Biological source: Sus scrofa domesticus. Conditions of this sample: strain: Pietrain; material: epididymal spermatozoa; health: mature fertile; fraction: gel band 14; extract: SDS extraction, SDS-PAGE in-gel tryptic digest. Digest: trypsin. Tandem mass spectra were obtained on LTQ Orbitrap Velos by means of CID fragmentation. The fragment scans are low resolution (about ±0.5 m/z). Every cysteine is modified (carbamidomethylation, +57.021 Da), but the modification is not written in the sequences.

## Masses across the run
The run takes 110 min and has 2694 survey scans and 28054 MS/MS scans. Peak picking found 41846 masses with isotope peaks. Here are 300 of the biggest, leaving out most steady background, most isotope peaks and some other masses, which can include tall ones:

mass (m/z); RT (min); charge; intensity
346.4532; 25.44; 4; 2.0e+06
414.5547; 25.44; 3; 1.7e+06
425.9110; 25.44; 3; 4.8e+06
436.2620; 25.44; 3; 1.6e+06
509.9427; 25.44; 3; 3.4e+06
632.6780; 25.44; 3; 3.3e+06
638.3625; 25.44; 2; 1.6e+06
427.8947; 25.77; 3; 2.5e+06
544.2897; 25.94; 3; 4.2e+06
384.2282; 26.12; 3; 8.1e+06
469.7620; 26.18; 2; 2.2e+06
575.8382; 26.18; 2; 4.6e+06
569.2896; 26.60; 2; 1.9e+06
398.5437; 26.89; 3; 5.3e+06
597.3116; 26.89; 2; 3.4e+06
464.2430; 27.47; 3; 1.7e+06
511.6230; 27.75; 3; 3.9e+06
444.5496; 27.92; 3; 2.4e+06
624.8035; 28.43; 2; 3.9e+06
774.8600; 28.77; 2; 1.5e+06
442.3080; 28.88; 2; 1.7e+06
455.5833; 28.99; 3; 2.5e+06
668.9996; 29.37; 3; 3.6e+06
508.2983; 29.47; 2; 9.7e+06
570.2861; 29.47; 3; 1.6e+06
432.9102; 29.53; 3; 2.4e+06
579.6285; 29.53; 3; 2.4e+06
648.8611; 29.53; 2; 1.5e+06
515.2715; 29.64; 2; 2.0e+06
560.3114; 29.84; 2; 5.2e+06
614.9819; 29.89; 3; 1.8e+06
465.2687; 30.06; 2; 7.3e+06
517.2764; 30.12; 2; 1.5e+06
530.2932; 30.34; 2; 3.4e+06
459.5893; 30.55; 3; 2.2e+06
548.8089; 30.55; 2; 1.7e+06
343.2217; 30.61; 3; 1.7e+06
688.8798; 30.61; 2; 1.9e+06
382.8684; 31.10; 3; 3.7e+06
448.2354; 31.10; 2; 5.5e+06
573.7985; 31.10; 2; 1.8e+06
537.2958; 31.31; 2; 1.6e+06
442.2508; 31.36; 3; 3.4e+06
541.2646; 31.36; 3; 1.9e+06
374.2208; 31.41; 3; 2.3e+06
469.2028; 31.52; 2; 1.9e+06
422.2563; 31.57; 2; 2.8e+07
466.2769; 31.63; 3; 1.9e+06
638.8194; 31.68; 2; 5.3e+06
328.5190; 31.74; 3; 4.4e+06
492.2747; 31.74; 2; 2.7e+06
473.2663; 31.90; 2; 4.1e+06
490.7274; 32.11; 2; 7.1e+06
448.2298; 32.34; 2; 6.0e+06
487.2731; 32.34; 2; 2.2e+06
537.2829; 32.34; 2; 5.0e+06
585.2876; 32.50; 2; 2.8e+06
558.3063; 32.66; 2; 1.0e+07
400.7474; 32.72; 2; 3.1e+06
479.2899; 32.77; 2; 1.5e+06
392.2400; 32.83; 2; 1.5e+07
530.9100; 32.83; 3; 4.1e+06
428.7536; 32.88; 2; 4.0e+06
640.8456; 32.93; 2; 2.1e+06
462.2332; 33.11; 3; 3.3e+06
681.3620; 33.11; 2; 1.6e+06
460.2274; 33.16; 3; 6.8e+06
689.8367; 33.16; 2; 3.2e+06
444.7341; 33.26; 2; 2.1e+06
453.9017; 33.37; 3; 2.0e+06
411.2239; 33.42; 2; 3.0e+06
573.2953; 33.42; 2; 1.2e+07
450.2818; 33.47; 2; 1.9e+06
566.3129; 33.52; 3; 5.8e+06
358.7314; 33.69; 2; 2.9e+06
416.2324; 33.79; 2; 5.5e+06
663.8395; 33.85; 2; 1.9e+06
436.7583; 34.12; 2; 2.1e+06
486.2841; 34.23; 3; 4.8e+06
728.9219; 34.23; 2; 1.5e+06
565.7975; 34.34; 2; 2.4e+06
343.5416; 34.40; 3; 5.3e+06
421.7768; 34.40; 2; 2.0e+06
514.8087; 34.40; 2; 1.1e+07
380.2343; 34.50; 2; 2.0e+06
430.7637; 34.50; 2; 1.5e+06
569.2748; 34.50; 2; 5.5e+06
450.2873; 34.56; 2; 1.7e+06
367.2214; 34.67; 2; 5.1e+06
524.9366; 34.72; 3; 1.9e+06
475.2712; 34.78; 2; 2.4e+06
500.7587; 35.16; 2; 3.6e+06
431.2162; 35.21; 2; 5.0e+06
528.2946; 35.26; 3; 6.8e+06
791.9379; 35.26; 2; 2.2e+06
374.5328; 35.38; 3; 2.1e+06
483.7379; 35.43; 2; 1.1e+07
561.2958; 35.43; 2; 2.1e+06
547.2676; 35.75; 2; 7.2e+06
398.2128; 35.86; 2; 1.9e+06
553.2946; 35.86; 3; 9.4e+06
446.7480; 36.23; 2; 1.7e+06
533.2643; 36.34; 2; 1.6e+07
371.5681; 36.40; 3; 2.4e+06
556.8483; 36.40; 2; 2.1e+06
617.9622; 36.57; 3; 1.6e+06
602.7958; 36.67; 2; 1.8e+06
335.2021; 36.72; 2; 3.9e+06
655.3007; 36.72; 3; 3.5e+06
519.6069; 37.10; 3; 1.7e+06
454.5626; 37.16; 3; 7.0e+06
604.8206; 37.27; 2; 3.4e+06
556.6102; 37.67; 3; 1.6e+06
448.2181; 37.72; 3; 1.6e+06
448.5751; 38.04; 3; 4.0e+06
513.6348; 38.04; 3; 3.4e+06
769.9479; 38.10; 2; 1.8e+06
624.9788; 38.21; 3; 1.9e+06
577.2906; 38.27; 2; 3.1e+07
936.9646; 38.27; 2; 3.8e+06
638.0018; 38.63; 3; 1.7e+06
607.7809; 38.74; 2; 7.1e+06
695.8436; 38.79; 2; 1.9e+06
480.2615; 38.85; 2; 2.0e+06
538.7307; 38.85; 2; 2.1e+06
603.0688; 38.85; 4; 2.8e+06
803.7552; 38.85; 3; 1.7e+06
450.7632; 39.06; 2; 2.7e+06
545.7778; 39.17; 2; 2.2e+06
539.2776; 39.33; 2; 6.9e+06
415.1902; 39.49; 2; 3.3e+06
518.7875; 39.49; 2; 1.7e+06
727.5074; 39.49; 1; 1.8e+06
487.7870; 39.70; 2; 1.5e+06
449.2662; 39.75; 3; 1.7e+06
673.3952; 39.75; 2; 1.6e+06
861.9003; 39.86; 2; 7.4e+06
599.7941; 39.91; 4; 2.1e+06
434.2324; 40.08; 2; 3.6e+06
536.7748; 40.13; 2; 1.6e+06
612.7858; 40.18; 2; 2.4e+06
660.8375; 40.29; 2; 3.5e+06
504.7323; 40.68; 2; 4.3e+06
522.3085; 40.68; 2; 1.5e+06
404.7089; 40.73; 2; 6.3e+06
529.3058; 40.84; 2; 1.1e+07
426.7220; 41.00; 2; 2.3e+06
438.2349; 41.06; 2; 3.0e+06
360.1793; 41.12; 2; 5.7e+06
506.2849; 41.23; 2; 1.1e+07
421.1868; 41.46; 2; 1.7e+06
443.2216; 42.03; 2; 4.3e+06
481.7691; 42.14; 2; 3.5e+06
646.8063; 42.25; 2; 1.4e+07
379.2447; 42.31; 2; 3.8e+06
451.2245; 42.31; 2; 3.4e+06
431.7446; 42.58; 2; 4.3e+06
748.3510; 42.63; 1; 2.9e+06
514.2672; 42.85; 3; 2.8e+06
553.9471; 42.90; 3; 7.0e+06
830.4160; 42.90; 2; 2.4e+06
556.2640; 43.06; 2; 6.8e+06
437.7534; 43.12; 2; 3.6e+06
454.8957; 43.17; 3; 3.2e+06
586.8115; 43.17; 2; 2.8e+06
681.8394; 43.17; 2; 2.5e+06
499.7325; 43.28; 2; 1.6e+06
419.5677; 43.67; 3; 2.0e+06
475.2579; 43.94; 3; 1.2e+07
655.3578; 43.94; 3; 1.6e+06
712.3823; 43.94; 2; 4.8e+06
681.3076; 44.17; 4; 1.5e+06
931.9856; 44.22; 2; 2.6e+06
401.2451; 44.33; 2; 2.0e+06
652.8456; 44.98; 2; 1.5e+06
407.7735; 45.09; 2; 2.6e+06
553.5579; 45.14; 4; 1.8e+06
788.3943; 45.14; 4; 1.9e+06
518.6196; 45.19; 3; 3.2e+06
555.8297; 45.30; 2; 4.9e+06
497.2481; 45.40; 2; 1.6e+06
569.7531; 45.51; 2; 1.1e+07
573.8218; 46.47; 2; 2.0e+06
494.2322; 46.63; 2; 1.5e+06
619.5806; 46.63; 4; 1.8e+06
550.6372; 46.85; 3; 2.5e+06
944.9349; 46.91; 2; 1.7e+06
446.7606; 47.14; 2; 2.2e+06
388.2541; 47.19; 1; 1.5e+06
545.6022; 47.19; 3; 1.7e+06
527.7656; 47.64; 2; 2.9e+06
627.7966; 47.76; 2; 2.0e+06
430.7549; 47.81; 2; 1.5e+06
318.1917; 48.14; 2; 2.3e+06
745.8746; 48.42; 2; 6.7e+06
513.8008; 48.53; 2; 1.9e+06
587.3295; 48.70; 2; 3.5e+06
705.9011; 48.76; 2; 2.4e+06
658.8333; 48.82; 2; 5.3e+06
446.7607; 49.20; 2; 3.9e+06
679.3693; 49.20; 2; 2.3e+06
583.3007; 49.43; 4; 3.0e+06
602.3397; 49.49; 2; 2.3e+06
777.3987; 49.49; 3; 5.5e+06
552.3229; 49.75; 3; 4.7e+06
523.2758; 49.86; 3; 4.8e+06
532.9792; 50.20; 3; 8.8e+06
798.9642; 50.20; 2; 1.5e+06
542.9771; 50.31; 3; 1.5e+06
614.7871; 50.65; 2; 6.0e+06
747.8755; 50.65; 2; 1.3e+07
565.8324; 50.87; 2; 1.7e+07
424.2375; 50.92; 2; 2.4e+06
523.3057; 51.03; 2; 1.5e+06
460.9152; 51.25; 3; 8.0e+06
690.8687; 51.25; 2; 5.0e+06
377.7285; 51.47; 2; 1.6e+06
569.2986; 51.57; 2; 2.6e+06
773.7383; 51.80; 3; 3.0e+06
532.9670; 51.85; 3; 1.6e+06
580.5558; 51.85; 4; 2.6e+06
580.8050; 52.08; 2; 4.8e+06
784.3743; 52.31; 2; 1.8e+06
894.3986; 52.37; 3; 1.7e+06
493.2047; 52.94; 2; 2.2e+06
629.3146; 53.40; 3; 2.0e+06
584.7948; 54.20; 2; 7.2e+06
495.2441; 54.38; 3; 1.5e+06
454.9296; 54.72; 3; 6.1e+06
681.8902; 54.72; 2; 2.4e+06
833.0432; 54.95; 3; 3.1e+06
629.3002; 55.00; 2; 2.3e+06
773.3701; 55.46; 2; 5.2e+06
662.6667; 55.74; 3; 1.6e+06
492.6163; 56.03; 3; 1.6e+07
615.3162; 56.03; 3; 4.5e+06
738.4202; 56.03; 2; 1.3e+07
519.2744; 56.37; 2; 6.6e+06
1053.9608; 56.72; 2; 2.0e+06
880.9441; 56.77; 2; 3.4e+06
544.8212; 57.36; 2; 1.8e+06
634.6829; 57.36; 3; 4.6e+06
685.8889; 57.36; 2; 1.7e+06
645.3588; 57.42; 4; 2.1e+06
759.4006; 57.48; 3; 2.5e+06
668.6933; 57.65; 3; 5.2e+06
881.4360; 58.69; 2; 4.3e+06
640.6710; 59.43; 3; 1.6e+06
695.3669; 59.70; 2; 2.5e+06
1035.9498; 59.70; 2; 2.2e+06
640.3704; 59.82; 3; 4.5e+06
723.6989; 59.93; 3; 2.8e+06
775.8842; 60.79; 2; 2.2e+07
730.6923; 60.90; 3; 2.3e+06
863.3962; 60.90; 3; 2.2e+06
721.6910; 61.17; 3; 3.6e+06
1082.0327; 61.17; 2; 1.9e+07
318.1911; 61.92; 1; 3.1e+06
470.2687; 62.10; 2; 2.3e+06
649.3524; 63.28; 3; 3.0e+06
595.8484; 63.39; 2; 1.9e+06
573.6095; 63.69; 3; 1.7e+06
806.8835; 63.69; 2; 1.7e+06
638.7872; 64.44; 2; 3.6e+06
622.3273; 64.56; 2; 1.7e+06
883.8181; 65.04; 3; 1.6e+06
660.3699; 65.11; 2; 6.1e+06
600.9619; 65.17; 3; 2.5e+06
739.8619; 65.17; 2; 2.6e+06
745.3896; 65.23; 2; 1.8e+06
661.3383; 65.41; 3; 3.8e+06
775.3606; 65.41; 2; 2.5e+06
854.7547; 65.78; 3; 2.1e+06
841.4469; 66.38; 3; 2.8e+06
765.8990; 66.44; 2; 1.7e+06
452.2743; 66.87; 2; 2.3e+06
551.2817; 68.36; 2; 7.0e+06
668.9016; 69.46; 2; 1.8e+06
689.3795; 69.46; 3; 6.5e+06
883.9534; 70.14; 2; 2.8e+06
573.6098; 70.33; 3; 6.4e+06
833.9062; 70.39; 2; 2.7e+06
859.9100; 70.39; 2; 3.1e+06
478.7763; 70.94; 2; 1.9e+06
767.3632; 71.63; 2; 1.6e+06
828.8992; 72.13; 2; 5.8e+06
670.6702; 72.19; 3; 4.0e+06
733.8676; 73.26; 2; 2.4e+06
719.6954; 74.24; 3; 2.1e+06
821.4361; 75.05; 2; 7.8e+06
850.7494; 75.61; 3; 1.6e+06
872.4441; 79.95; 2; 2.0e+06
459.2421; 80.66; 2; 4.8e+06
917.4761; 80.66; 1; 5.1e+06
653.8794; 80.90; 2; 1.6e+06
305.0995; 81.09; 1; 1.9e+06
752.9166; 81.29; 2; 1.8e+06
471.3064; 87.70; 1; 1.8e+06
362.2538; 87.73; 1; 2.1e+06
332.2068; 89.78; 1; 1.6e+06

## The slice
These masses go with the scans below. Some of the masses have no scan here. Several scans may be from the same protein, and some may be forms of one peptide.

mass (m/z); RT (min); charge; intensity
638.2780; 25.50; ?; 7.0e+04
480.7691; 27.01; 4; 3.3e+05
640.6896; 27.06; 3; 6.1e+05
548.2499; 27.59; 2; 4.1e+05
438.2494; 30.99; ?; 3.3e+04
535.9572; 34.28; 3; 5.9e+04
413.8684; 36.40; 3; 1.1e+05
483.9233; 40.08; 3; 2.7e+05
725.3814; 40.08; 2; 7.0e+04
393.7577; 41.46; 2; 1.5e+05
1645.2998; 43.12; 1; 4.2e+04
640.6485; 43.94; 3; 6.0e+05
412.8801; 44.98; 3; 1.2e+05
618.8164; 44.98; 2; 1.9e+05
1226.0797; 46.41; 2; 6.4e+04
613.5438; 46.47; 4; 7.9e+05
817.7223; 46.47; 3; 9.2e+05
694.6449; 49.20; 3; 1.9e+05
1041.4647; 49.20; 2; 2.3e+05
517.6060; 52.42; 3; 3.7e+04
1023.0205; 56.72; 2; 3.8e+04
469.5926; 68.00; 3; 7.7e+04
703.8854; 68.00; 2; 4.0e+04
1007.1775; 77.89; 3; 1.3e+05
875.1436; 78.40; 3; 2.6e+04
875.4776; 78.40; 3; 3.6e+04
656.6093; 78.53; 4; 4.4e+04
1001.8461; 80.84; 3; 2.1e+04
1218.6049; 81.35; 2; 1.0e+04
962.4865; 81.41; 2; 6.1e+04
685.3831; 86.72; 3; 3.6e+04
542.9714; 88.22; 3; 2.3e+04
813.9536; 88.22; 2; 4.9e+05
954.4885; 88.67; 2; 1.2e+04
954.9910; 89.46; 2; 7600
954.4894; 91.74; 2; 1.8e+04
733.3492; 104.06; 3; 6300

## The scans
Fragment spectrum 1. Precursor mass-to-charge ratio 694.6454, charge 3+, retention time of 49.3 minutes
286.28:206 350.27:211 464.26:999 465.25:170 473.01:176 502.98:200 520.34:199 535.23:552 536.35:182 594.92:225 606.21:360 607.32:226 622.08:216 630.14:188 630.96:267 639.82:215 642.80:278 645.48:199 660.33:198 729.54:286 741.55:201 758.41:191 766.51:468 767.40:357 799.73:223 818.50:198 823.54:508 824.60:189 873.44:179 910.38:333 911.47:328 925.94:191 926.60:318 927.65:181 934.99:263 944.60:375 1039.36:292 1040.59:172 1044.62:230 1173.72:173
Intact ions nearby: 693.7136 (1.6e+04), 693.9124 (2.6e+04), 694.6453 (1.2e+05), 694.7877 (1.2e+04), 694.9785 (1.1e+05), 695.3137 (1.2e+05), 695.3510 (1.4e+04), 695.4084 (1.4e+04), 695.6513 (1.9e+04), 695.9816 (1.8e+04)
Best match: TLASGGSALDAVESGCAACER (0.99)
Source protein: N(4)-(Beta-N-acetylglucosaminyl)-L-asparaginase (A0A8D0JBE0)
Peak assignments: 286.28 = b3 | 464.26 = y3 | 465.25 = y3 iso1 | 473.01 = b11^2 | 520.34 = y9^2 | 535.23 = y4 | 536.35 = y4 iso1 | 606.21 = y5 | 645.48 = b8 | 758.41 = b9 | 766.51 = y6 | 823.54 = y7 | 824.60 = y7 iso1 | 873.44 = b10 | 910.38 = y8 | 944.60 = b11 | 1039.36 = y9

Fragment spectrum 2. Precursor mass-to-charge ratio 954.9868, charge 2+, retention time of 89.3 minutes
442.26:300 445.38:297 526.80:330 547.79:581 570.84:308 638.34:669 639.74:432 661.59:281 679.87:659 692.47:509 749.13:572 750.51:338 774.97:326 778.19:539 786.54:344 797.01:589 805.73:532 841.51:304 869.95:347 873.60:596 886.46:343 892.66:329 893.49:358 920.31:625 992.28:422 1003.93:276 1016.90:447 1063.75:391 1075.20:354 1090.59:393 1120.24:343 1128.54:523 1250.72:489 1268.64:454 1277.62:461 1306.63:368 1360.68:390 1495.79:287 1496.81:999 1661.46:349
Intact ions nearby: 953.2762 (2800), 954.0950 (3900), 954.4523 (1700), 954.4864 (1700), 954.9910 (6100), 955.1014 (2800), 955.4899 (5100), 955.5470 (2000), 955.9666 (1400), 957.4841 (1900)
Best match: VLSLPMDLFN(deam)SVM(ox)NVGR (0.30) / VLSLPMDLFNSVM(ox)N(deam)VGR (0.05)
Too few site-determining ions to place the modification firmly.
Source protein: Rhophilin associated tail protein 1 (ROPN1, I3LT05), if the peptide is right
Peak assignments, assuming the first: 445.38 = y4 | 749.13 = y13^2 | 805.73 = y14^2 | 893.49 = y8 | 1268.64 = y11 | 1496.81 = y13

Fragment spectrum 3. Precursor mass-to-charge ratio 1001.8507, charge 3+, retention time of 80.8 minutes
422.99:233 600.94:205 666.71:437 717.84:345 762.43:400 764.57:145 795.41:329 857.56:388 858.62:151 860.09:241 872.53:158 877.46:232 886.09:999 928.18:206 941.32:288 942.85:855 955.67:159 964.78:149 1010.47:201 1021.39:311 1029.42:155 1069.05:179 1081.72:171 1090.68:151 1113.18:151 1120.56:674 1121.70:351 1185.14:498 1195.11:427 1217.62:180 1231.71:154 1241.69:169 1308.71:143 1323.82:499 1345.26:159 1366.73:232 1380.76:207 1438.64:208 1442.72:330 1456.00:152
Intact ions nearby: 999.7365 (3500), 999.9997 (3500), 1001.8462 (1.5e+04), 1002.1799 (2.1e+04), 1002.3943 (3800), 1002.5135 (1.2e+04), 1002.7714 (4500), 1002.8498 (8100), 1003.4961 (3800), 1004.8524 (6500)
Best match: MLNYIEQEVIGPDGLIKVNDFTQNPR (0.99)
Source protein: Rhophilin associated tail protein 1 (ROPN1, I3LT05)
Peak assignments: 666.71 = y11^2 | 762.43 = y6 | 764.57 = b6 | 857.56 = y15^2 | 877.46 = y7 | 886.09 = y16^2 | 942.85 = y17^2 | 1021.39 = b8 | 1090.68 = y9 | 1120.56 = b9 or y20^2 | 1185.14 = y21^2 | 1195.11 = b21^2 | 1241.69 = y22^2 | 1366.73 = b24^2

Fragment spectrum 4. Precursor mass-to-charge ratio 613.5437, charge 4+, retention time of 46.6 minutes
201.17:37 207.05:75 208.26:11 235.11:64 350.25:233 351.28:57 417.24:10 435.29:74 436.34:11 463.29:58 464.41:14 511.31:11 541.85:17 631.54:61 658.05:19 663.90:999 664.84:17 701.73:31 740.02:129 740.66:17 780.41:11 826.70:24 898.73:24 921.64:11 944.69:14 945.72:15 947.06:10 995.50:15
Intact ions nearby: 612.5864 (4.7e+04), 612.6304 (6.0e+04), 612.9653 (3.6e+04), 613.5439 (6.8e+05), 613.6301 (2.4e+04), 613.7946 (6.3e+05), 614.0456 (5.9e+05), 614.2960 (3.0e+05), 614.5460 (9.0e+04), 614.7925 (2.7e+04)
Best match: SFDIPPPPM(ox)DEKHPYYSSISK (0.85)
Source protein: Phosphoglycerate mutase (PGAM2, B5KJG2)
Peak assignments: 207.05 = a2 | 235.11 = b2 | 350.25 = b3 | 351.28 = b3 iso1 | 435.29 = a4 | 463.29 = b4 | 464.41 = b4 iso1 | 631.54 = y16^3 | 663.90 = y17^3 | 701.73 = y18^3 | 740.02 = y19^3

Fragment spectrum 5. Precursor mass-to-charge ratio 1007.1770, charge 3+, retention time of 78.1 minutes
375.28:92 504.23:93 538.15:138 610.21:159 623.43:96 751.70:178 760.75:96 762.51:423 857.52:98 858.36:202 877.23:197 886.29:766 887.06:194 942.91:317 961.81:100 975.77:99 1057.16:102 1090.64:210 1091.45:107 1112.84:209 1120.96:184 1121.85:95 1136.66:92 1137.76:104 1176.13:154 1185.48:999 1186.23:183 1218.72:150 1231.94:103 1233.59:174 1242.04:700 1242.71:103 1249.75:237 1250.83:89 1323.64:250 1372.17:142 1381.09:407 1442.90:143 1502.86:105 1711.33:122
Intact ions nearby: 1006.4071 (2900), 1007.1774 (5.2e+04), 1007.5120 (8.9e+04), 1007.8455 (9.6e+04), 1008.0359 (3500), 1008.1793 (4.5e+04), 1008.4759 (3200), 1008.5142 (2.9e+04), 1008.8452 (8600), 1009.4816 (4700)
Compared with scan 3, this peptide measures about 15.98 Da heavier. Recurring here: that scan's y6, y9, y15^2, y16^2, y17^2, y21^2 and y22^2.
Best match: M(ox)LNYIEQEVIGPDGLIKVNDFTQNPR (0.90)
Source protein: Rhophilin associated tail protein 1 (ROPN1, I3LT05)
Peak assignments: 375.28 = b3 | 610.21 = y10^2 | 623.43 = a5 | 751.70 = y13^2 | 762.51 = y6 | 857.52 = y15^2 | 886.29 = y16^2 | 942.91 = y17^2 | 1090.64 = y9 | 1091.45 = y9 iso1 | 1120.96 = y20^2 or b20-H2O^2 | 1136.66 = b9 | 1185.48 = y21^2 | 1218.72 = y10 | 1242.04 = y22^2 | 1249.75 = b10 | 1250.83 = b10 iso1 | 1323.64 = y23^2

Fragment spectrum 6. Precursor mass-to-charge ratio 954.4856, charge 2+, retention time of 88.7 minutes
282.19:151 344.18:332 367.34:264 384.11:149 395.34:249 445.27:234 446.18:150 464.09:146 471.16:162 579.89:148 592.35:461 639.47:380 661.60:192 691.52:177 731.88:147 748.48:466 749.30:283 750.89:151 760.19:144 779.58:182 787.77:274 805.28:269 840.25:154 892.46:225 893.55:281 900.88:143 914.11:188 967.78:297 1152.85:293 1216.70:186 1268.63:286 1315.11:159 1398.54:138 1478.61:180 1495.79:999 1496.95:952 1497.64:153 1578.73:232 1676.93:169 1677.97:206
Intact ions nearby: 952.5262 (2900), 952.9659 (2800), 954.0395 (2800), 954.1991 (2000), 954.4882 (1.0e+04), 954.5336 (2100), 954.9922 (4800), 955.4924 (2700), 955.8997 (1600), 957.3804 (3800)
Best match: VLSLPMDLFNSVM(ox)NVGR (0.99)
Source protein: Rhophilin associated tail protein 1 (ROPN1, I3LT05)
Peak assignments: 282.19 = b3-H2O | 395.34 = b4-H2O | 445.27 = y4 | 592.35 = y5 | 691.52 = y6 | 748.48 = y13^2 | 805.28 = y14^2 | 892.46 = y8 | 1495.79 = y13 | 1496.95 = y13 iso1 | 1676.93 = b15 | 1677.97 = y15-H2O

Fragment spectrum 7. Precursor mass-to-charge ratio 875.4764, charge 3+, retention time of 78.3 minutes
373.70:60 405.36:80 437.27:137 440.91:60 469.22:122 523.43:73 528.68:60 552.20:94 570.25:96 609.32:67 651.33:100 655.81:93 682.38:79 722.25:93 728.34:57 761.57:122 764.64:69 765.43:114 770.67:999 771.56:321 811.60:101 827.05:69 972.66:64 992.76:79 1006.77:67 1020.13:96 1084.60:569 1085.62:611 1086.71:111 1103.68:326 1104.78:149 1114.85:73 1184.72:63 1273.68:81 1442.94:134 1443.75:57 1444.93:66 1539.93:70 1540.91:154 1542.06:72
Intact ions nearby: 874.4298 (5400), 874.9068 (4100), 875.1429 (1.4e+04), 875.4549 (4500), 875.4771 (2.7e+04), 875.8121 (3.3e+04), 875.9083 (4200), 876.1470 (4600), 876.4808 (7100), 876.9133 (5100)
Best match: PQTDKQICIPPELPELLKQFTK as its M+1 isotope (0.95)
Source protein: Rhophilin associated tail protein 1 (ROPN1, I3LT05)
Peak assignments: 523.43 = y4 | 570.25 = b5 | 651.33 = y5 | 722.25 = y12^2 | 728.34 = y18^3 | 764.64 = y6 | 770.67 = y13^2 | 811.60 = b7 | 827.05 = y14^2 | 1006.77 = y8 | 1084.60 = b9 | 1085.62 = y9-H2O | 1086.71 = y9-H2O iso1 | 1103.68 = y9 | 1104.78 = y9 iso1 | 1442.94 = y12 | 1443.75 = y12 iso1 | 1539.93 = y13

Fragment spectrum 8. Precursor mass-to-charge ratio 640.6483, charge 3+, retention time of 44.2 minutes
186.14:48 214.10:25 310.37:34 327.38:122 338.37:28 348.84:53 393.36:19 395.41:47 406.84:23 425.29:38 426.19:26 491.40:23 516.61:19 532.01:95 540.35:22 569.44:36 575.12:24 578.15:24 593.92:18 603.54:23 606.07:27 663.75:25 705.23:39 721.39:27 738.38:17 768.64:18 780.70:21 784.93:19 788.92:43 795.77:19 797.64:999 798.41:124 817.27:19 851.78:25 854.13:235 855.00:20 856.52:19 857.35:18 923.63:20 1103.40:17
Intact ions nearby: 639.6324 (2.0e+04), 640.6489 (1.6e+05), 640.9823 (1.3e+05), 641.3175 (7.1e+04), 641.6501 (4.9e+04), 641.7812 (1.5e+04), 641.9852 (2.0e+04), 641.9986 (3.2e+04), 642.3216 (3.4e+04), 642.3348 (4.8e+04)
Best match: NVIPDASKYCGPYKPPN (0.65)
Source protein: N(4)-(Beta-N-acetylglucosaminyl)-L-asparaginase (A0A8D0JBE0), if the peptide is right
Peak assignments: 186.14 = a2 | 214.10 = b2 | 327.38 = y3 or b3 | 532.01 = y14^3 or b14^3 | 575.12 = b10^2 | 797.64 = y14^2 or b14^2 | 854.13 = y15^2

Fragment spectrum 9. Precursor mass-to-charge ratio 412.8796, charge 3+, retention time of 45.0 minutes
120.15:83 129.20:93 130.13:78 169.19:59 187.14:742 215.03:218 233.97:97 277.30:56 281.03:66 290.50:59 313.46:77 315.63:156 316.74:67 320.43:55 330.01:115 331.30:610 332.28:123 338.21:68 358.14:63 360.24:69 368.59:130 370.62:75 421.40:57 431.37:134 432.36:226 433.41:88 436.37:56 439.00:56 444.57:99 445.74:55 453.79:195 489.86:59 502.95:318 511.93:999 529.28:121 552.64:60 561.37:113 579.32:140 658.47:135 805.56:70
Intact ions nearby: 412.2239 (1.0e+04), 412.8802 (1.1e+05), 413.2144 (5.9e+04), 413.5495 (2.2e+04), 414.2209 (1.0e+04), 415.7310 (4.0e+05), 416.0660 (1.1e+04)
Best match: DVKWEFTPSK (0.99)
Source protein: V-type proton ATPase catalytic subunit A (ATP6V1A, Q29048)
Peak assignments: 120.15 = immonium F | 129.20 = y1-H2O | 187.14 = a2 | 215.03 = b2 | 233.97 = y2 | 290.50 = y5^2 | 330.01 = b5^2 | 331.30 = y3 | 432.36 = y4 | 433.41 = y4 iso1 | 453.79 = b7^2 | 511.93 = y8^2 | 529.28 = b4 | 561.37 = y9^2 | 579.32 = y5 | 658.47 = b5 | 805.56 = b6

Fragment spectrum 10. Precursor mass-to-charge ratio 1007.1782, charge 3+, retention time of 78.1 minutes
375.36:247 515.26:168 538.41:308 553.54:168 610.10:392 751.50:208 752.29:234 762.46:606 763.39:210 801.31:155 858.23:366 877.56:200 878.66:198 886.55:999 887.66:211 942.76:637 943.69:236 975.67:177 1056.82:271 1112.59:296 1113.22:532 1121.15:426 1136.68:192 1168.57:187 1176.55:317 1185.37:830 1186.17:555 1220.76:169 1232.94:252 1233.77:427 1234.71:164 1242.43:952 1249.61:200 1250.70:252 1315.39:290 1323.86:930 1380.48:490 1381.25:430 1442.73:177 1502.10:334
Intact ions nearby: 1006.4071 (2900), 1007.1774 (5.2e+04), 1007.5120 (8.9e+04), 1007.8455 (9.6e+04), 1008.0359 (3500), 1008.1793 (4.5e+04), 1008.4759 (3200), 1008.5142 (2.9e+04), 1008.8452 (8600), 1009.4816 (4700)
Same precursor as scan 5 and at about the same time. The peaks in common include that scan's b3, b9, b10, y6, y10^2, y17^2 and y21^2.
Best match: M(ox)LNYIEQEVIGPDGLIKVNDFTQNPR (0.90)
Source protein: Rhophilin associated tail protein 1 (ROPN1, I3LT05)
Peak assignments: 375.36 = b3 | 538.41 = b4 | 610.10 = y10^2 | 762.46 = y6 | 763.39 = y6 iso1 | 877.56 = y7 | 942.76 = y17^2 | 1056.82 = y19^2 | 1136.68 = b9 | 1185.37 = y21^2 | 1249.61 = b10 | 1380.48 = y24^2 | 1502.10 = y13

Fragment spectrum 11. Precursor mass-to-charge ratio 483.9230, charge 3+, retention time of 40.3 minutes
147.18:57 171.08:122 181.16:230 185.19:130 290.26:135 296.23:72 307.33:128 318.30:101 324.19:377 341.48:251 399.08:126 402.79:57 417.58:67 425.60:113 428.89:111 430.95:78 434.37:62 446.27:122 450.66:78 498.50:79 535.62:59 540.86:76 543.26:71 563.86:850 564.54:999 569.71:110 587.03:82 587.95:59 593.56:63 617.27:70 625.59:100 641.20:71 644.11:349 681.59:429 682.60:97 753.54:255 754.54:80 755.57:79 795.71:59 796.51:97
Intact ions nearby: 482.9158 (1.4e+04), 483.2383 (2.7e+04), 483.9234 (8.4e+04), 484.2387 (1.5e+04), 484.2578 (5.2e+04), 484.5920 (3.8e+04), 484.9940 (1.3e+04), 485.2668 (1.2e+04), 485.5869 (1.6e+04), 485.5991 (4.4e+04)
Best match: YCGPYKPPNILK (0.99)
Source protein: N(4)-(Beta-N-acetylglucosaminyl)-L-asparaginase (A0A8D0JBE0)
Peak assignments: 147.18 = y1 | 296.23 = a2 | 324.19 = b2 | 341.48 = y6^2 | 535.62 = y9^2 | 563.86 = y10^2 | 587.03 = b10-H2O^2 | 641.20 = b5 | 644.11 = y11^2 | 681.59 = y6 | 682.60 = y6 iso1

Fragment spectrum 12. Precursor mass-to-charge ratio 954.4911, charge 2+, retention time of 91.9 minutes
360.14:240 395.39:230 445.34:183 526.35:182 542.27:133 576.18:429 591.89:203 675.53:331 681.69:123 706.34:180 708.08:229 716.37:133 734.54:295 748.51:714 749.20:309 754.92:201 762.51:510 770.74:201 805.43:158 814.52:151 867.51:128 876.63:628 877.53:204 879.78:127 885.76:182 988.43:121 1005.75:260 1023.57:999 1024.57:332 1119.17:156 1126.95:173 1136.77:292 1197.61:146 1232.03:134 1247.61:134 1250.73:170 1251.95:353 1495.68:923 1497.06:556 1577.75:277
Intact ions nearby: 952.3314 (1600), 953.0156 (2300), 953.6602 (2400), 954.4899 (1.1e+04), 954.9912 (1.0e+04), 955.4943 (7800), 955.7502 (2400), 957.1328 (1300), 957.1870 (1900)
Same precursor as scan 6, but 3 min later. A modification may sit on another residue here, which would move the fragments between the two sites. Recurring here: scan 6's y4, y13 and y13^2.
Best match: VLSLPM(ox)DLFNSVMNVGR (0.99)
Source protein: Rhophilin associated tail protein 1 (ROPN1, I3LT05)
Peak assignments: 395.39 = b4-H2O | 445.34 = y4 | 576.18 = y5 | 675.53 = y6 | 748.51 = y13^2 | 762.51 = y7 | 867.51 = b8-H2O | 876.63 = y8 | 877.53 = y8 iso1 | 885.76 = b8 | 1005.75 = y9-H2O | 1023.57 = y9 | 1024.57 = y9 iso1 | 1136.77 = y10 | 1251.95 = y11 | 1495.68 = y13 | 1577.75 = b14

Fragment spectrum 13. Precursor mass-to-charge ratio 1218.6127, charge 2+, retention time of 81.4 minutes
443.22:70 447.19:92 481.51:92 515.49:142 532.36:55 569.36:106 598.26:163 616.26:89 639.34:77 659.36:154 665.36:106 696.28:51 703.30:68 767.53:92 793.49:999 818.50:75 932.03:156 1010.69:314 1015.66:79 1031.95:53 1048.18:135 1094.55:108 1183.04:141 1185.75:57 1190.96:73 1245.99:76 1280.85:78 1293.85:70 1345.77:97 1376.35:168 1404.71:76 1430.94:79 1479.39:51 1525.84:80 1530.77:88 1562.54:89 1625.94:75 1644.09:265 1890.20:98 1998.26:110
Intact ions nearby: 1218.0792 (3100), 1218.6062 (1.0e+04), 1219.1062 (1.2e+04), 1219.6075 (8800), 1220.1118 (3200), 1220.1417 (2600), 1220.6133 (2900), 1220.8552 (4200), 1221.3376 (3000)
Best match: VLDALFPCVQGGTTAIPGAFGCGK (0.90)
Source protein: V-type proton ATPase catalytic subunit A (ATP6V1A, Q29048)
Peak assignments: 639.34 = y6 | 659.36 = b6 | 696.28 = y7 | 793.49 = y8 | 1010.69 = y20-H2O^2 | 1015.66 = b9 | 1293.85 = y14 | 1404.71 = y15-NH3 | 1530.77 = b15 | 1625.94 = b16-H2O | 1644.09 = b16 | 1998.26 = b20-H2O

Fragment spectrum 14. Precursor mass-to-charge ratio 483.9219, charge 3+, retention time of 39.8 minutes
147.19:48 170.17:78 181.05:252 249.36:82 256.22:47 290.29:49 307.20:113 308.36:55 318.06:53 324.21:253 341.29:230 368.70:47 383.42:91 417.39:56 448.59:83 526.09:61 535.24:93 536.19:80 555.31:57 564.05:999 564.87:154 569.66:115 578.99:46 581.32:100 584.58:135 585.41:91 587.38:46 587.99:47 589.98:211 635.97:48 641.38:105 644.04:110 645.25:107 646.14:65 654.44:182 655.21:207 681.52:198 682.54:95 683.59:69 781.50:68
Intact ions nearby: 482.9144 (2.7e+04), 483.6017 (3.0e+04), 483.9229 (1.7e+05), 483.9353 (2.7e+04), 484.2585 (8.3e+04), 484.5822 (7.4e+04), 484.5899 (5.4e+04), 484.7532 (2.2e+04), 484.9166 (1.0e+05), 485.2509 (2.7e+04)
The same precursor as scan 11. Recurring here: that scan's b2, b5, y1, y6, y6^2, y9^2 and y10^2.
Best match: YCGPYKPPNILK (0.99)
Source protein: N(4)-(Beta-N-acetylglucosaminyl)-L-asparaginase (A0A8D0JBE0)
Peak assignments: 147.19 = y1 | 324.21 = b2 | 341.29 = y6^2 | 535.24 = y9^2 | 564.05 = y10^2 | 584.58 = y5 | 641.38 = b5 | 681.52 = y6 | 682.54 = y6 iso1

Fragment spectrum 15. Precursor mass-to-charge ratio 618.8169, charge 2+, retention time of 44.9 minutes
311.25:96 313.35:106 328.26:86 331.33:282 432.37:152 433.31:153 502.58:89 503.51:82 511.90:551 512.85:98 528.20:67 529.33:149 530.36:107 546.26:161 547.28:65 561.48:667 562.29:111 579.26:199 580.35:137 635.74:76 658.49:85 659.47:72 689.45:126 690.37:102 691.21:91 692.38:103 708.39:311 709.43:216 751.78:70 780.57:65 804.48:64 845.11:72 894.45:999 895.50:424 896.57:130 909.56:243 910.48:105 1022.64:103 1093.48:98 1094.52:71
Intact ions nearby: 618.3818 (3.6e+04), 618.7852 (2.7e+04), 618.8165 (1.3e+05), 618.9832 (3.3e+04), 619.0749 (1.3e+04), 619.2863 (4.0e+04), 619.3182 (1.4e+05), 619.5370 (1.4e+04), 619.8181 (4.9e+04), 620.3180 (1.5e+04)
The same neutral mass as scan 9, in a different charge state and at about the same time. The peaks in common include that scan's b4, b5, y3, y4, y5, y8^2 and y9^2.
Best match: DVKWEFTPSK (0.99)
Source protein: V-type proton ATPase catalytic subunit A (ATP6V1A, Q29048)
Peak assignments: 331.33 = y3 | 432.37 = y4 | 511.90 = y8^2 | 529.33 = b4 | 561.48 = y9^2 | 579.26 = y5 | 658.49 = b5 | 708.39 = y6 | 894.45 = y7 | 895.50 = y7 iso1 | 1022.64 = y8

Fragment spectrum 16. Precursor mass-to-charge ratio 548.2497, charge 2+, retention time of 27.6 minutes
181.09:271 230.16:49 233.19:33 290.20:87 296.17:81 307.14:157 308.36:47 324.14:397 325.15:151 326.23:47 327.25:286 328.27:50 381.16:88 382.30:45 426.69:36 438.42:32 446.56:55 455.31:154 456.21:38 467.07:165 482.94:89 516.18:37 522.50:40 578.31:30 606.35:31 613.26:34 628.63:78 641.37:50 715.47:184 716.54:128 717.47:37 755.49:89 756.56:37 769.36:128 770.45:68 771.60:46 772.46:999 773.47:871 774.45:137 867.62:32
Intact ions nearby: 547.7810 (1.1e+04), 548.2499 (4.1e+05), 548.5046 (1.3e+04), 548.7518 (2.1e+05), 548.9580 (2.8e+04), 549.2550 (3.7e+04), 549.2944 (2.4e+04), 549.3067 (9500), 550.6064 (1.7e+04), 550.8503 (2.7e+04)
Compared with scan 14, the neutral mass is about 354.26 Da lighter. Shared peaks include that scan's b2 and b5. Shifted by that mass: that scan's y5 to 230.16 (y2 here), y6 to 327.25 (y3 here).
Best match: YCGPYKPPN (0.99)
Source protein: N(4)-(Beta-N-acetylglucosaminyl)-L-asparaginase (A0A8D0JBE0)
Peak assignments: 230.16 = y2 | 296.17 = a2 | 307.14 = b2-NH3 | 324.14 = b2 | 327.25 = y3 | 381.16 = b3 | 455.31 = y4 | 456.21 = y4 iso1 | 467.07 = y8^2 | 613.26 = a5 | 641.37 = b5 | 715.47 = y6 | 755.49 = y7-NH3 | 756.56 = y7-NH3 iso1 | 769.36 = b6 | 770.45 = b6 iso1 | 772.46 = y7

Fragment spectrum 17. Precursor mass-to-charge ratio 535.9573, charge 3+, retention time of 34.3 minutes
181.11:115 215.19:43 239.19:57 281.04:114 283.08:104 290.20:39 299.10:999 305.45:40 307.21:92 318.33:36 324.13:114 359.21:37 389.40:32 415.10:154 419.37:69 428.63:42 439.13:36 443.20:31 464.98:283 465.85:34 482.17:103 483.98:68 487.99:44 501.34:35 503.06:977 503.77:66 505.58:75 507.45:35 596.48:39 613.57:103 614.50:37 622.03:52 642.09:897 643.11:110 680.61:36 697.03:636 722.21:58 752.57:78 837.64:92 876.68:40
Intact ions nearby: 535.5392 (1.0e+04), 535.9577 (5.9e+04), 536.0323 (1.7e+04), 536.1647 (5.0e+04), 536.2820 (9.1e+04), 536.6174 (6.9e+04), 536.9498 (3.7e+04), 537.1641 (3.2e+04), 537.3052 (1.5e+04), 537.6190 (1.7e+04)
Against scan 11, this peptide measures about 156.10 Da heavier. Shared peaks include scan 11's b2. Moved by the same mass, divided by the ion's charge: that scan's y6 to 837.64 (y7 here), y6^2 to 419.37 (y7^2 here), y9^2 to 613.57 (y10^2 here), y10^2 to 642.09 (y11^2 here), y11^2 to 722.21 (y12^2 here).
Best match: YCGPYKPPNILKR (0.90)
Source protein: N(4)-(Beta-N-acetylglucosaminyl)-L-asparaginase (A0A8D0JBE0)
Peak assignments: 324.13 = b2 | 419.37 = y7^2 | 482.17 = b8^2 | 613.57 = y10^2 | 642.09 = y11^2 | 722.21 = y12^2 | 837.64 = y7

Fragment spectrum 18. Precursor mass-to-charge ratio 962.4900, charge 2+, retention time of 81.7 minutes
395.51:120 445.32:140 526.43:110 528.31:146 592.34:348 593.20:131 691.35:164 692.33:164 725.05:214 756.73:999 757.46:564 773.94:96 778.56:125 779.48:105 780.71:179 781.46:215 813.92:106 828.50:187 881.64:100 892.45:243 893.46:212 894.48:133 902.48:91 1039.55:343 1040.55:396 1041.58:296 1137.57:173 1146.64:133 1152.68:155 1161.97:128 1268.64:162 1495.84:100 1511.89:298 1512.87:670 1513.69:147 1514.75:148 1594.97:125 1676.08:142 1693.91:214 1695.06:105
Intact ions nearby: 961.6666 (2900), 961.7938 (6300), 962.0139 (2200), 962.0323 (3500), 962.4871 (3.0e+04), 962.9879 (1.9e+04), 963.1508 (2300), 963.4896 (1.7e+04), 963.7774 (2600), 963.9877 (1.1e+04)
Compared with scan 12, this peptide measures about 16.00 Da heavier. Shared peaks include that scan's y4. Moved by the same mass: that scan's y5 to 592.34, y6 to 691.35, y7 to 778.56, y8 to 892.45, y9 to 1039.55.
Best match: VLSLPM(ox)DLFNSVM(ox)NVGR (0.99)
Source protein: Rhophilin associated tail protein 1 (ROPN1, I3LT05)
Peak assignments: 445.32 = y4 | 592.34 = y5 | 593.20 = y5 iso1 | 691.35 = y6 | 756.73 = y13^2 | 778.56 = y7 | 892.45 = y8 | 1039.55 = y9 | 1146.64 = b10 | 1152.68 = y10 | 1511.89 = y13 | 1693.91 = y15-H2O | 1695.06 = y15-H2O iso1

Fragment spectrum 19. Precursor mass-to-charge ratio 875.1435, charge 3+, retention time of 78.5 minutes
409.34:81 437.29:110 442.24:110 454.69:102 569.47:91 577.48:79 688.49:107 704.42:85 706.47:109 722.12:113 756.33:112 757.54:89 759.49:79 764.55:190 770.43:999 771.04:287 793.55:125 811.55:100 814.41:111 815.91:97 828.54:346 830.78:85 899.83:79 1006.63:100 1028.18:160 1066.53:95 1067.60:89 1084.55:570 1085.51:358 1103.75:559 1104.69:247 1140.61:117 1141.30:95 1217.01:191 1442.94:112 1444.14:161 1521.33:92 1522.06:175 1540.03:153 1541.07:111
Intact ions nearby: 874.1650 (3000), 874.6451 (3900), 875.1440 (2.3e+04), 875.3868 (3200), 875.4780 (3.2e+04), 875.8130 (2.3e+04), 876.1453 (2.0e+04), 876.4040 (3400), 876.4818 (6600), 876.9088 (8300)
Best match: PQTDKQICIPPELPELLKQFTK (0.90)
Source protein: Rhophilin associated tail protein 1 (ROPN1, I3LT05)
Peak assignments: 442.24 = b4 | 704.42 = b12^2 | 722.12 = y12^2 | 764.55 = y6 | 770.43 = y13^2 | 793.55 = b7-H2O | 811.55 = b7 | 1006.63 = y8 | 1066.53 = b9-H2O | 1084.55 = b9 | 1085.51 = b9 iso1 | 1103.75 = y9 | 1104.69 = y9 iso1 | 1442.94 = y12 | 1540.03 = y13 | 1541.07 = y13 iso1

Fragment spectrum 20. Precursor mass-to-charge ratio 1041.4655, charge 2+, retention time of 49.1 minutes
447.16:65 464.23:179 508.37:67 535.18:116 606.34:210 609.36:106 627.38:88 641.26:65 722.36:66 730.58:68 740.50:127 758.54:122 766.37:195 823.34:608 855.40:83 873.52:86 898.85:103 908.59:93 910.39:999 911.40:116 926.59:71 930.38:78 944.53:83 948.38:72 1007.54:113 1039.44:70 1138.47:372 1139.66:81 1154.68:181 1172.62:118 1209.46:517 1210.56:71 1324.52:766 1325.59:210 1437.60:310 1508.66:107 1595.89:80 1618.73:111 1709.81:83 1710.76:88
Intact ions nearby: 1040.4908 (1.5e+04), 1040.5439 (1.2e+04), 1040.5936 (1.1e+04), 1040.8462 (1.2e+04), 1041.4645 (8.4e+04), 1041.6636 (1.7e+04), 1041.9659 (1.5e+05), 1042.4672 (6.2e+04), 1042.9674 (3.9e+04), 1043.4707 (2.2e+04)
Same neutral mass as scan 1, at another charge and at about the same time. Recurring here: scan 1's b11, y3, y4, y5, y6, y7, y8 and y9.
Best match: TLASGGSALDAVESGCAACER (0.99)
Source protein: N(4)-(Beta-N-acetylglucosaminyl)-L-asparaginase (A0A8D0JBE0)
Peak assignments: 447.16 = y3-NH3 | 464.23 = y3 | 535.18 = y4 | 606.34 = y5 | 627.38 = b8-H2O | 730.58 = a9 | 740.50 = b9-H2O | 758.54 = b9 | 766.37 = y6 | 823.34 = y7 | 855.40 = b10-H2O or y17^2 | 873.52 = b10 | 898.85 = y18^2 | 910.39 = y8 | 911.40 = y8 iso1 | 926.59 = b11-H2O | 944.53 = b11 | 1039.44 = y9 | 1138.47 = y10 | 1139.66 = y10 iso1 | 1154.68 = b13-H2O | 1172.62 = b13 | 1209.46 = y11 | 1210.56 = y11 iso1 | 1324.52 = y12 | 1325.59 = y12 iso1 | 1437.60 = y13 | 1508.66 = y14 | 1595.89 = y15 | 1618.73 = b18 | 1709.81 = y17 | 1710.76 = y17 iso1

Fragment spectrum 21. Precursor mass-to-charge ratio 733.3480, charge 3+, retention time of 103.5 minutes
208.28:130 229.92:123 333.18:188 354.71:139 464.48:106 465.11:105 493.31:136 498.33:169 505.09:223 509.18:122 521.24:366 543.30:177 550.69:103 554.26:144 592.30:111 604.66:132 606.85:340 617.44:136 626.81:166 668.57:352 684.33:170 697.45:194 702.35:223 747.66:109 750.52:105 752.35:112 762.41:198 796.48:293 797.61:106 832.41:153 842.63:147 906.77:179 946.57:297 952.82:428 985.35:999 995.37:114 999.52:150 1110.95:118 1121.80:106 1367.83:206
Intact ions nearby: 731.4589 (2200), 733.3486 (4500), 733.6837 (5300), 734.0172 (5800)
Best match: TQPQDLIQWAADYFGAM(ox)AR (0.99)
Source protein: Rhophilin associated tail protein 1 (ROPN1, I3LT05)
Peak assignments: 464.48 = y4 | 509.18 = y9^2 | 521.24 = y5 | 626.81 = b11^2 | 668.57 = y6 | 684.33 = b12^2 | 796.48 = b7 | 797.61 = b7 iso1 | 946.57 = y8 | 985.35 = y17^2 | 999.52 = y9-H2O | 1367.83 = b12

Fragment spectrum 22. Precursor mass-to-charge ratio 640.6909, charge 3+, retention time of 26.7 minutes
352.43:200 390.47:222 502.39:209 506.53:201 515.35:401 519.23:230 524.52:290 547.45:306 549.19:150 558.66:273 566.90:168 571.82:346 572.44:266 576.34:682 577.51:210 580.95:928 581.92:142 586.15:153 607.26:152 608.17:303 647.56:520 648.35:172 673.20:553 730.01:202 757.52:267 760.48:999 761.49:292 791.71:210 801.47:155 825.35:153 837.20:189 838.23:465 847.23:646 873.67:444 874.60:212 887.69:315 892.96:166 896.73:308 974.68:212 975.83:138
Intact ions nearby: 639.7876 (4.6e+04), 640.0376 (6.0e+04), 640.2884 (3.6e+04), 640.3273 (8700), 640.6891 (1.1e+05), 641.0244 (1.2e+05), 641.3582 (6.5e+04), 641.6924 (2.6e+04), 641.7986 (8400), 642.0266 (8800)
Best match: KVLEHTTHTLLAGEAATK (0.99)
Source protein: N(4)-(Beta-N-acetylglucosaminyl)-L-asparaginase (A0A8D0JBE0)
Peak assignments: 390.47 = y4 | 502.39 = y5-NH3 | 519.23 = y5 | 524.52 = b9^2 | 558.66 = b16^3 | 576.34 = y6 | 577.51 = y6 iso1 | 580.95 = b10^2 | 607.26 = y12^2 or b5 | 647.56 = y7 | 673.20 = b12^2 | 760.48 = y8 | 761.49 = y8 iso1 | 801.47 = b15^2 | 837.20 = b16^2 | 847.23 = y16^2 | 873.67 = y9 | 874.60 = y9 iso1 | 887.69 = b17^2 | 896.73 = y17^2 | 974.68 = y10 | 975.83 = y10 iso1

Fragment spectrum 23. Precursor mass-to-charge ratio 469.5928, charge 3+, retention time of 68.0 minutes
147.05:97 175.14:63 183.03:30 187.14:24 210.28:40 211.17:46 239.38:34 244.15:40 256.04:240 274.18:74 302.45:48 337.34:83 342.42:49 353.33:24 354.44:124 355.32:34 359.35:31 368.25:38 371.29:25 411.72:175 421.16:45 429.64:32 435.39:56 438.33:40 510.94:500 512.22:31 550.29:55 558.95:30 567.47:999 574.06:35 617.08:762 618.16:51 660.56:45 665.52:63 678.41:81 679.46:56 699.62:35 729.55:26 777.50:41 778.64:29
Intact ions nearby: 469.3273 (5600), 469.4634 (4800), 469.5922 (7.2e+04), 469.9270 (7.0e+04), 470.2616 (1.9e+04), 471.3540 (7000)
Best match: SSVLDKVQDFLR (0.99)
Source protein: Phospholipase B-like (PLBD1, A0A8D1QID7)
Peak assignments: 147.05 = a2 | 256.04 = b3-H2O | 274.18 = b3 | 411.72 = y10^3 | 435.39 = y3 | 510.94 = y8^2 | 550.29 = y4 | 567.47 = y9^2 | 617.08 = y10^2 or b11^2 | 678.41 = y5 | 729.55 = b7 | 777.50 = y6

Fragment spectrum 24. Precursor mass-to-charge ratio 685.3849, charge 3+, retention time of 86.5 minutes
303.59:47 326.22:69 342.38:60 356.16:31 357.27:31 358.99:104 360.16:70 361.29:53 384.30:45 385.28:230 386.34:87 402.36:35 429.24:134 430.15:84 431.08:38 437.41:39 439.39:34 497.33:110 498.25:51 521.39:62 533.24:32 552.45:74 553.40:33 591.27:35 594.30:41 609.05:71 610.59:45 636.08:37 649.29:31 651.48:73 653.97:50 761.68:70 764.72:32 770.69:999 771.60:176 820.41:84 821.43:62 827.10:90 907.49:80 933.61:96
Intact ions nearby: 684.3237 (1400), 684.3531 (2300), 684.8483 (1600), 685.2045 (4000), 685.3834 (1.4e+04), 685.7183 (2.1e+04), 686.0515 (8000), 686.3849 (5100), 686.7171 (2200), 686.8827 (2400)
Best match: QICIPPELPELLKQFTK (0.99)
Source protein: Rhophilin associated tail protein 1 (ROPN1, I3LT05)
Peak assignments: 385.28 = b3-NH3 | 402.36 = b3 | 497.33 = b4-H2O | 552.45 = y9^2 | 594.30 = b5-H2O | 609.05 = y10^2 | 651.48 = y5 | 770.69 = y13^2 | 820.41 = b7-H2O | 827.10 = y14^2 | 907.49 = y15^2 | 933.61 = b8-H2O

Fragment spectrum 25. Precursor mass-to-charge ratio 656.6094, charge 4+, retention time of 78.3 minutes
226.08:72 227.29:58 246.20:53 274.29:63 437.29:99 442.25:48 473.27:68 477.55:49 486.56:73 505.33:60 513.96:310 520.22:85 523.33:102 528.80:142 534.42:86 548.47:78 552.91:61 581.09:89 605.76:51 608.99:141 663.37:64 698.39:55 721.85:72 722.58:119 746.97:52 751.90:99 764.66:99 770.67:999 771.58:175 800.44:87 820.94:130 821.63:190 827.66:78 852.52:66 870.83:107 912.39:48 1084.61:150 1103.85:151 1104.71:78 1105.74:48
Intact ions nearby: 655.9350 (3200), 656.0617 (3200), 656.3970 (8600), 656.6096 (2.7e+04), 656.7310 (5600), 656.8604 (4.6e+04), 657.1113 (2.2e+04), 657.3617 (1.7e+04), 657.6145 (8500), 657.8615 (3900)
The same neutral mass as scan 19, at another charge and at about the same time. The peaks in common include scan 19's b4, b9, y6, y9, y12^2 and y13^2.
Best match: PQTDKQICIPPELPELLKQFTK (0.90)
Source protein: Rhophilin associated tail protein 1 (ROPN1, I3LT05)
Peak assignments: 226.08 = b2 | 442.25 = b4 | 486.56 = b8^2 | 505.33 = y4-H2O | 513.96 = y13^3 | 523.33 = y4 | 608.99 = y10^2 | 698.39 = b6 | 721.85 = y12^2 | 751.90 = b13-H2O^2 | 764.66 = y6 | 770.67 = y13^2 | 800.44 = y20^3 or b14-H2O^2 | 1084.61 = b9 | 1103.85 = y9 | 1104.71 = y9 iso1

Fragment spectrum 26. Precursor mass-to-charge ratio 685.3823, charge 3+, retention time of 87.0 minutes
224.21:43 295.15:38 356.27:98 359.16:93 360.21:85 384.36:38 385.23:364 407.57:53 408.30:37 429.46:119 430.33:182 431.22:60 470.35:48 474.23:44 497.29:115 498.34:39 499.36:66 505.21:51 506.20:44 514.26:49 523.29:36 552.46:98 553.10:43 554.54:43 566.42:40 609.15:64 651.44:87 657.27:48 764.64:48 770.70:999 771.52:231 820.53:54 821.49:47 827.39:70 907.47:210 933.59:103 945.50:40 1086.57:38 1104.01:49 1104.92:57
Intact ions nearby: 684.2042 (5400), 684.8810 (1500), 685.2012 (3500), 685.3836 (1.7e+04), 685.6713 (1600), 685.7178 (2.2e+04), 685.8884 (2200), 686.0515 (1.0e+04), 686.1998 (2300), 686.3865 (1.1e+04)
Same precursor as scan 24. Recurring here: scan 24's y5, y9^2, y10^2, y13^2, y14^2 and y15^2.
Best match: QICIPPELPELLKQFTK (0.99)
Source protein: Rhophilin associated tail protein 1 (ROPN1, I3LT05)
Peak assignments: 224.21 = b2-H2O | 384.36 = b3-H2O | 385.23 = b3-NH3 | 497.29 = b4-H2O | 514.26 = y13^3 | 523.29 = y4 | 552.46 = y9^2 | 609.15 = y10^2 | 651.44 = y5 | 764.64 = y6 | 770.70 = y13^2 | 820.53 = b7-H2O | 827.39 = y14^2 | 907.47 = y15^2 | 933.59 = b8-H2O

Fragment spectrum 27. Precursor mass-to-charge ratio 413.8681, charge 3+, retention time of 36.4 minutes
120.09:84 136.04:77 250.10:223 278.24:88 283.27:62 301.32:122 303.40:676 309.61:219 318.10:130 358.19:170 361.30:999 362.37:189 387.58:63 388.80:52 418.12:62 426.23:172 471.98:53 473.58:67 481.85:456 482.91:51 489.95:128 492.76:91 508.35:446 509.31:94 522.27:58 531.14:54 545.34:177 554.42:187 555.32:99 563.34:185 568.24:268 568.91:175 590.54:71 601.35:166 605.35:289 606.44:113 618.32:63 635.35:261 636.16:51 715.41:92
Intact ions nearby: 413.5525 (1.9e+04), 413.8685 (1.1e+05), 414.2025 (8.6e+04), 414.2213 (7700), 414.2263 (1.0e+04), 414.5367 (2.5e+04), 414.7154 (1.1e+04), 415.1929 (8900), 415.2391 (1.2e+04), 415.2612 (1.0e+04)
Best match: NYKNDPFWR (0.99)
Source protein: Phospholipase B-like (PLBD1, A0A8D1QID7)
Peak assignments: 120.09 = immonium F | 136.04 = immonium Y | 250.10 = a2 | 278.24 = b2 | 303.40 = y4^2 | 318.10 = b5^2 | 361.30 = y2 | 362.37 = y2 iso1 | 418.12 = y6^2 | 481.85 = y7^2 | 508.35 = y3 | 509.31 = y3 iso1 | 554.42 = y8-H2O^2 | 563.34 = y8^2 | 605.35 = y4 | 606.44 = y4 iso1 | 618.32 = b5-NH3 | 635.35 = b5 | 636.16 = b5 iso1

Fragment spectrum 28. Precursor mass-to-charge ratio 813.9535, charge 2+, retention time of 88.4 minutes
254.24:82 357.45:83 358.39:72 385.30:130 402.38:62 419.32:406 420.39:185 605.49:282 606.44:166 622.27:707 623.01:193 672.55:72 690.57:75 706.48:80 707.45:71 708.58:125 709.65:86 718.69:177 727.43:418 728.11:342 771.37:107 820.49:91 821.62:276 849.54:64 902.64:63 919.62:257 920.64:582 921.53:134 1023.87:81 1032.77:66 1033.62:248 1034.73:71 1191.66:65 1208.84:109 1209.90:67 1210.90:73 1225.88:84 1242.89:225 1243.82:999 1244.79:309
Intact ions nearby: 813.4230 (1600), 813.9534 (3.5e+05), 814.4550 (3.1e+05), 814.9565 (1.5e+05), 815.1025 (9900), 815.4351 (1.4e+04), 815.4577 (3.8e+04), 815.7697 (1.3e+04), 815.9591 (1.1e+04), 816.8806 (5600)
Best match: SSPLPLIVNTWPFR (0.99)
Source protein: N(4)-(Beta-N-acetylglucosaminyl)-L-asparaginase (A0A8D0JBE0)
Peak assignments: 254.24 = b3-H2O | 357.45 = a4 | 385.30 = b4 | 402.38 = y3-NH3 | 419.32 = y3 | 605.49 = y4 | 622.27 = y10^2 | 690.57 = b7-H2O | 706.48 = y5 | 708.58 = b7 | 820.49 = y6 | 902.64 = y7-NH3 | 919.62 = y7 | 1032.77 = y8 | 1191.66 = b11-NH3 | 1208.84 = b11 | 1209.90 = b11 iso1 | 1225.88 = y10-NH3 | 1242.89 = y10

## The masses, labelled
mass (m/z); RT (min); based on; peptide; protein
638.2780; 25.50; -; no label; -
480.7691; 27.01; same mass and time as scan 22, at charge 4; KVLEHTTHTLLAGEAATK; N(4)-(Beta-N-acetylglucosaminyl)-L-asparaginase (A0A8D0JBE0)
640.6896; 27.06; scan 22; KVLEHTTHTLLAGEAATK; N(4)-(Beta-N-acetylglucosaminyl)-L-asparaginase (A0A8D0JBE0)
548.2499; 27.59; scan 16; YCGPYKPPN; N(4)-(Beta-N-acetylglucosaminyl)-L-asparaginase (A0A8D0JBE0)
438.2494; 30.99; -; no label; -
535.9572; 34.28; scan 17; YCGPYKPPNILKR; N(4)-(Beta-N-acetylglucosaminyl)-L-asparaginase (A0A8D0JBE0)
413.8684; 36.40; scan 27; NYKNDPFWR; PLBD1
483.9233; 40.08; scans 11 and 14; YCGPYKPPNILK; N(4)-(Beta-N-acetylglucosaminyl)-L-asparaginase (A0A8D0JBE0)
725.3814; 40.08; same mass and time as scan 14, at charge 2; YCGPYKPPNILK; N(4)-(Beta-N-acetylglucosaminyl)-L-asparaginase (A0A8D0JBE0)
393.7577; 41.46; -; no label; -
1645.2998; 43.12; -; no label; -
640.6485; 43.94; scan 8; NVIPDASKYCGPYKPPN (uncertain); N(4)-(Beta-N-acetylglucosaminyl)-L-asparaginase (A0A8D0JBE0), if the peptide is right
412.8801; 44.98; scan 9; DVKWEFTPSK; ATP6V1A
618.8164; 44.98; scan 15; DVKWEFTPSK; ATP6V1A
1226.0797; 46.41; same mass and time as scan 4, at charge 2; SFDIPPPPM(ox)DEKHPYYSSISK; PGAM2
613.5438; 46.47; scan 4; SFDIPPPPM(ox)DEKHPYYSSISK; PGAM2
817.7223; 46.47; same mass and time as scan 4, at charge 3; SFDIPPPPM(ox)DEKHPYYSSISK; PGAM2
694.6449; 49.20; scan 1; TLASGGSALDAVESGCAACER; N(4)-(Beta-N-acetylglucosaminyl)-L-asparaginase (A0A8D0JBE0)
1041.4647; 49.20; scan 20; TLASGGSALDAVESGCAACER; N(4)-(Beta-N-acetylglucosaminyl)-L-asparaginase (A0A8D0JBE0)
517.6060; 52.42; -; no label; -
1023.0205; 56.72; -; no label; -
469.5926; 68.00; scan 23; SSVLDKVQDFLR; PLBD1
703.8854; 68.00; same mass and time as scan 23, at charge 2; SSVLDKVQDFLR; PLBD1
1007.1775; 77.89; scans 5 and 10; M(ox)LNYIEQEVIGPDGLIKVNDFTQNPR; ROPN1
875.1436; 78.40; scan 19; PQTDKQICIPPELPELLKQFTK; ROPN1
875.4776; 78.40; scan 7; PQTDKQICIPPELPELLKQFTK as its M+1 isotope; ROPN1
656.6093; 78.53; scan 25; PQTDKQICIPPELPELLKQFTK; ROPN1
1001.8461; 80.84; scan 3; MLNYIEQEVIGPDGLIKVNDFTQNPR; ROPN1
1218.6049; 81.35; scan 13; VLDALFPCVQGGTTAIPGAFGCGK; ATP6V1A
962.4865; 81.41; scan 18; VLSLPM(ox)DLFNSVM(ox)NVGR; ROPN1
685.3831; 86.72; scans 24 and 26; QICIPPELPELLKQFTK; ROPN1
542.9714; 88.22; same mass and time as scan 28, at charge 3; SSPLPLIVNTWPFR; N(4)-(Beta-N-acetylglucosaminyl)-L-asparaginase (A0A8D0JBE0)
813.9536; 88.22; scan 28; SSPLPLIVNTWPFR; N(4)-(Beta-N-acetylglucosaminyl)-L-asparaginase (A0A8D0JBE0)
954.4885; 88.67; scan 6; VLSLPMDLFNSVM(ox)NVGR; ROPN1
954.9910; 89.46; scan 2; VLSLPMDLFN(deam)SVM(ox)NVGR (only a guess); ROPN1, if the peptide is right
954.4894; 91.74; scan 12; VLSLPM(ox)DLFNSVMNVGR; ROPN1
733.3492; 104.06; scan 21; TQPQDLIQWAADYFGAM(ox)AR; ROPN1

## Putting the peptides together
- Scans 1, 11, 14, 16, 17, 20, 22 and 28: 6 peptides of N(4)-(Beta-N-acetylglucosaminyl)-L-asparaginase (A0A8D0JBE0). These scans cover residues 21-34, 43-63, 114-131 and 175-187 of its 343 residues. Scan 8 may belong here too.
- Scans 3, 5, 6, 7, 10, 12, 18, 19, 21, 24, 25 and 26: 5 peptides of Rhophilin associated tail protein 1 (ROPN1, I3LT05). These scans cover residues 2-23, 28-46, 96-112 and 183-208 of its 212 residues. Scan 2 may belong here too.
- Scans 9, 13 and 15: 2 peptides of V-type proton ATPase catalytic subunit A (ATP6V1A, Q29048). These scans cover residues 130-139 and 233-256 of its 617 residues.
- Scans 23 and 27: 2 peptides of Phospholipase B-like (PLBD1, A0A8D1QID7). These scans cover residues 125-136 and 148-156 of its 544 residues.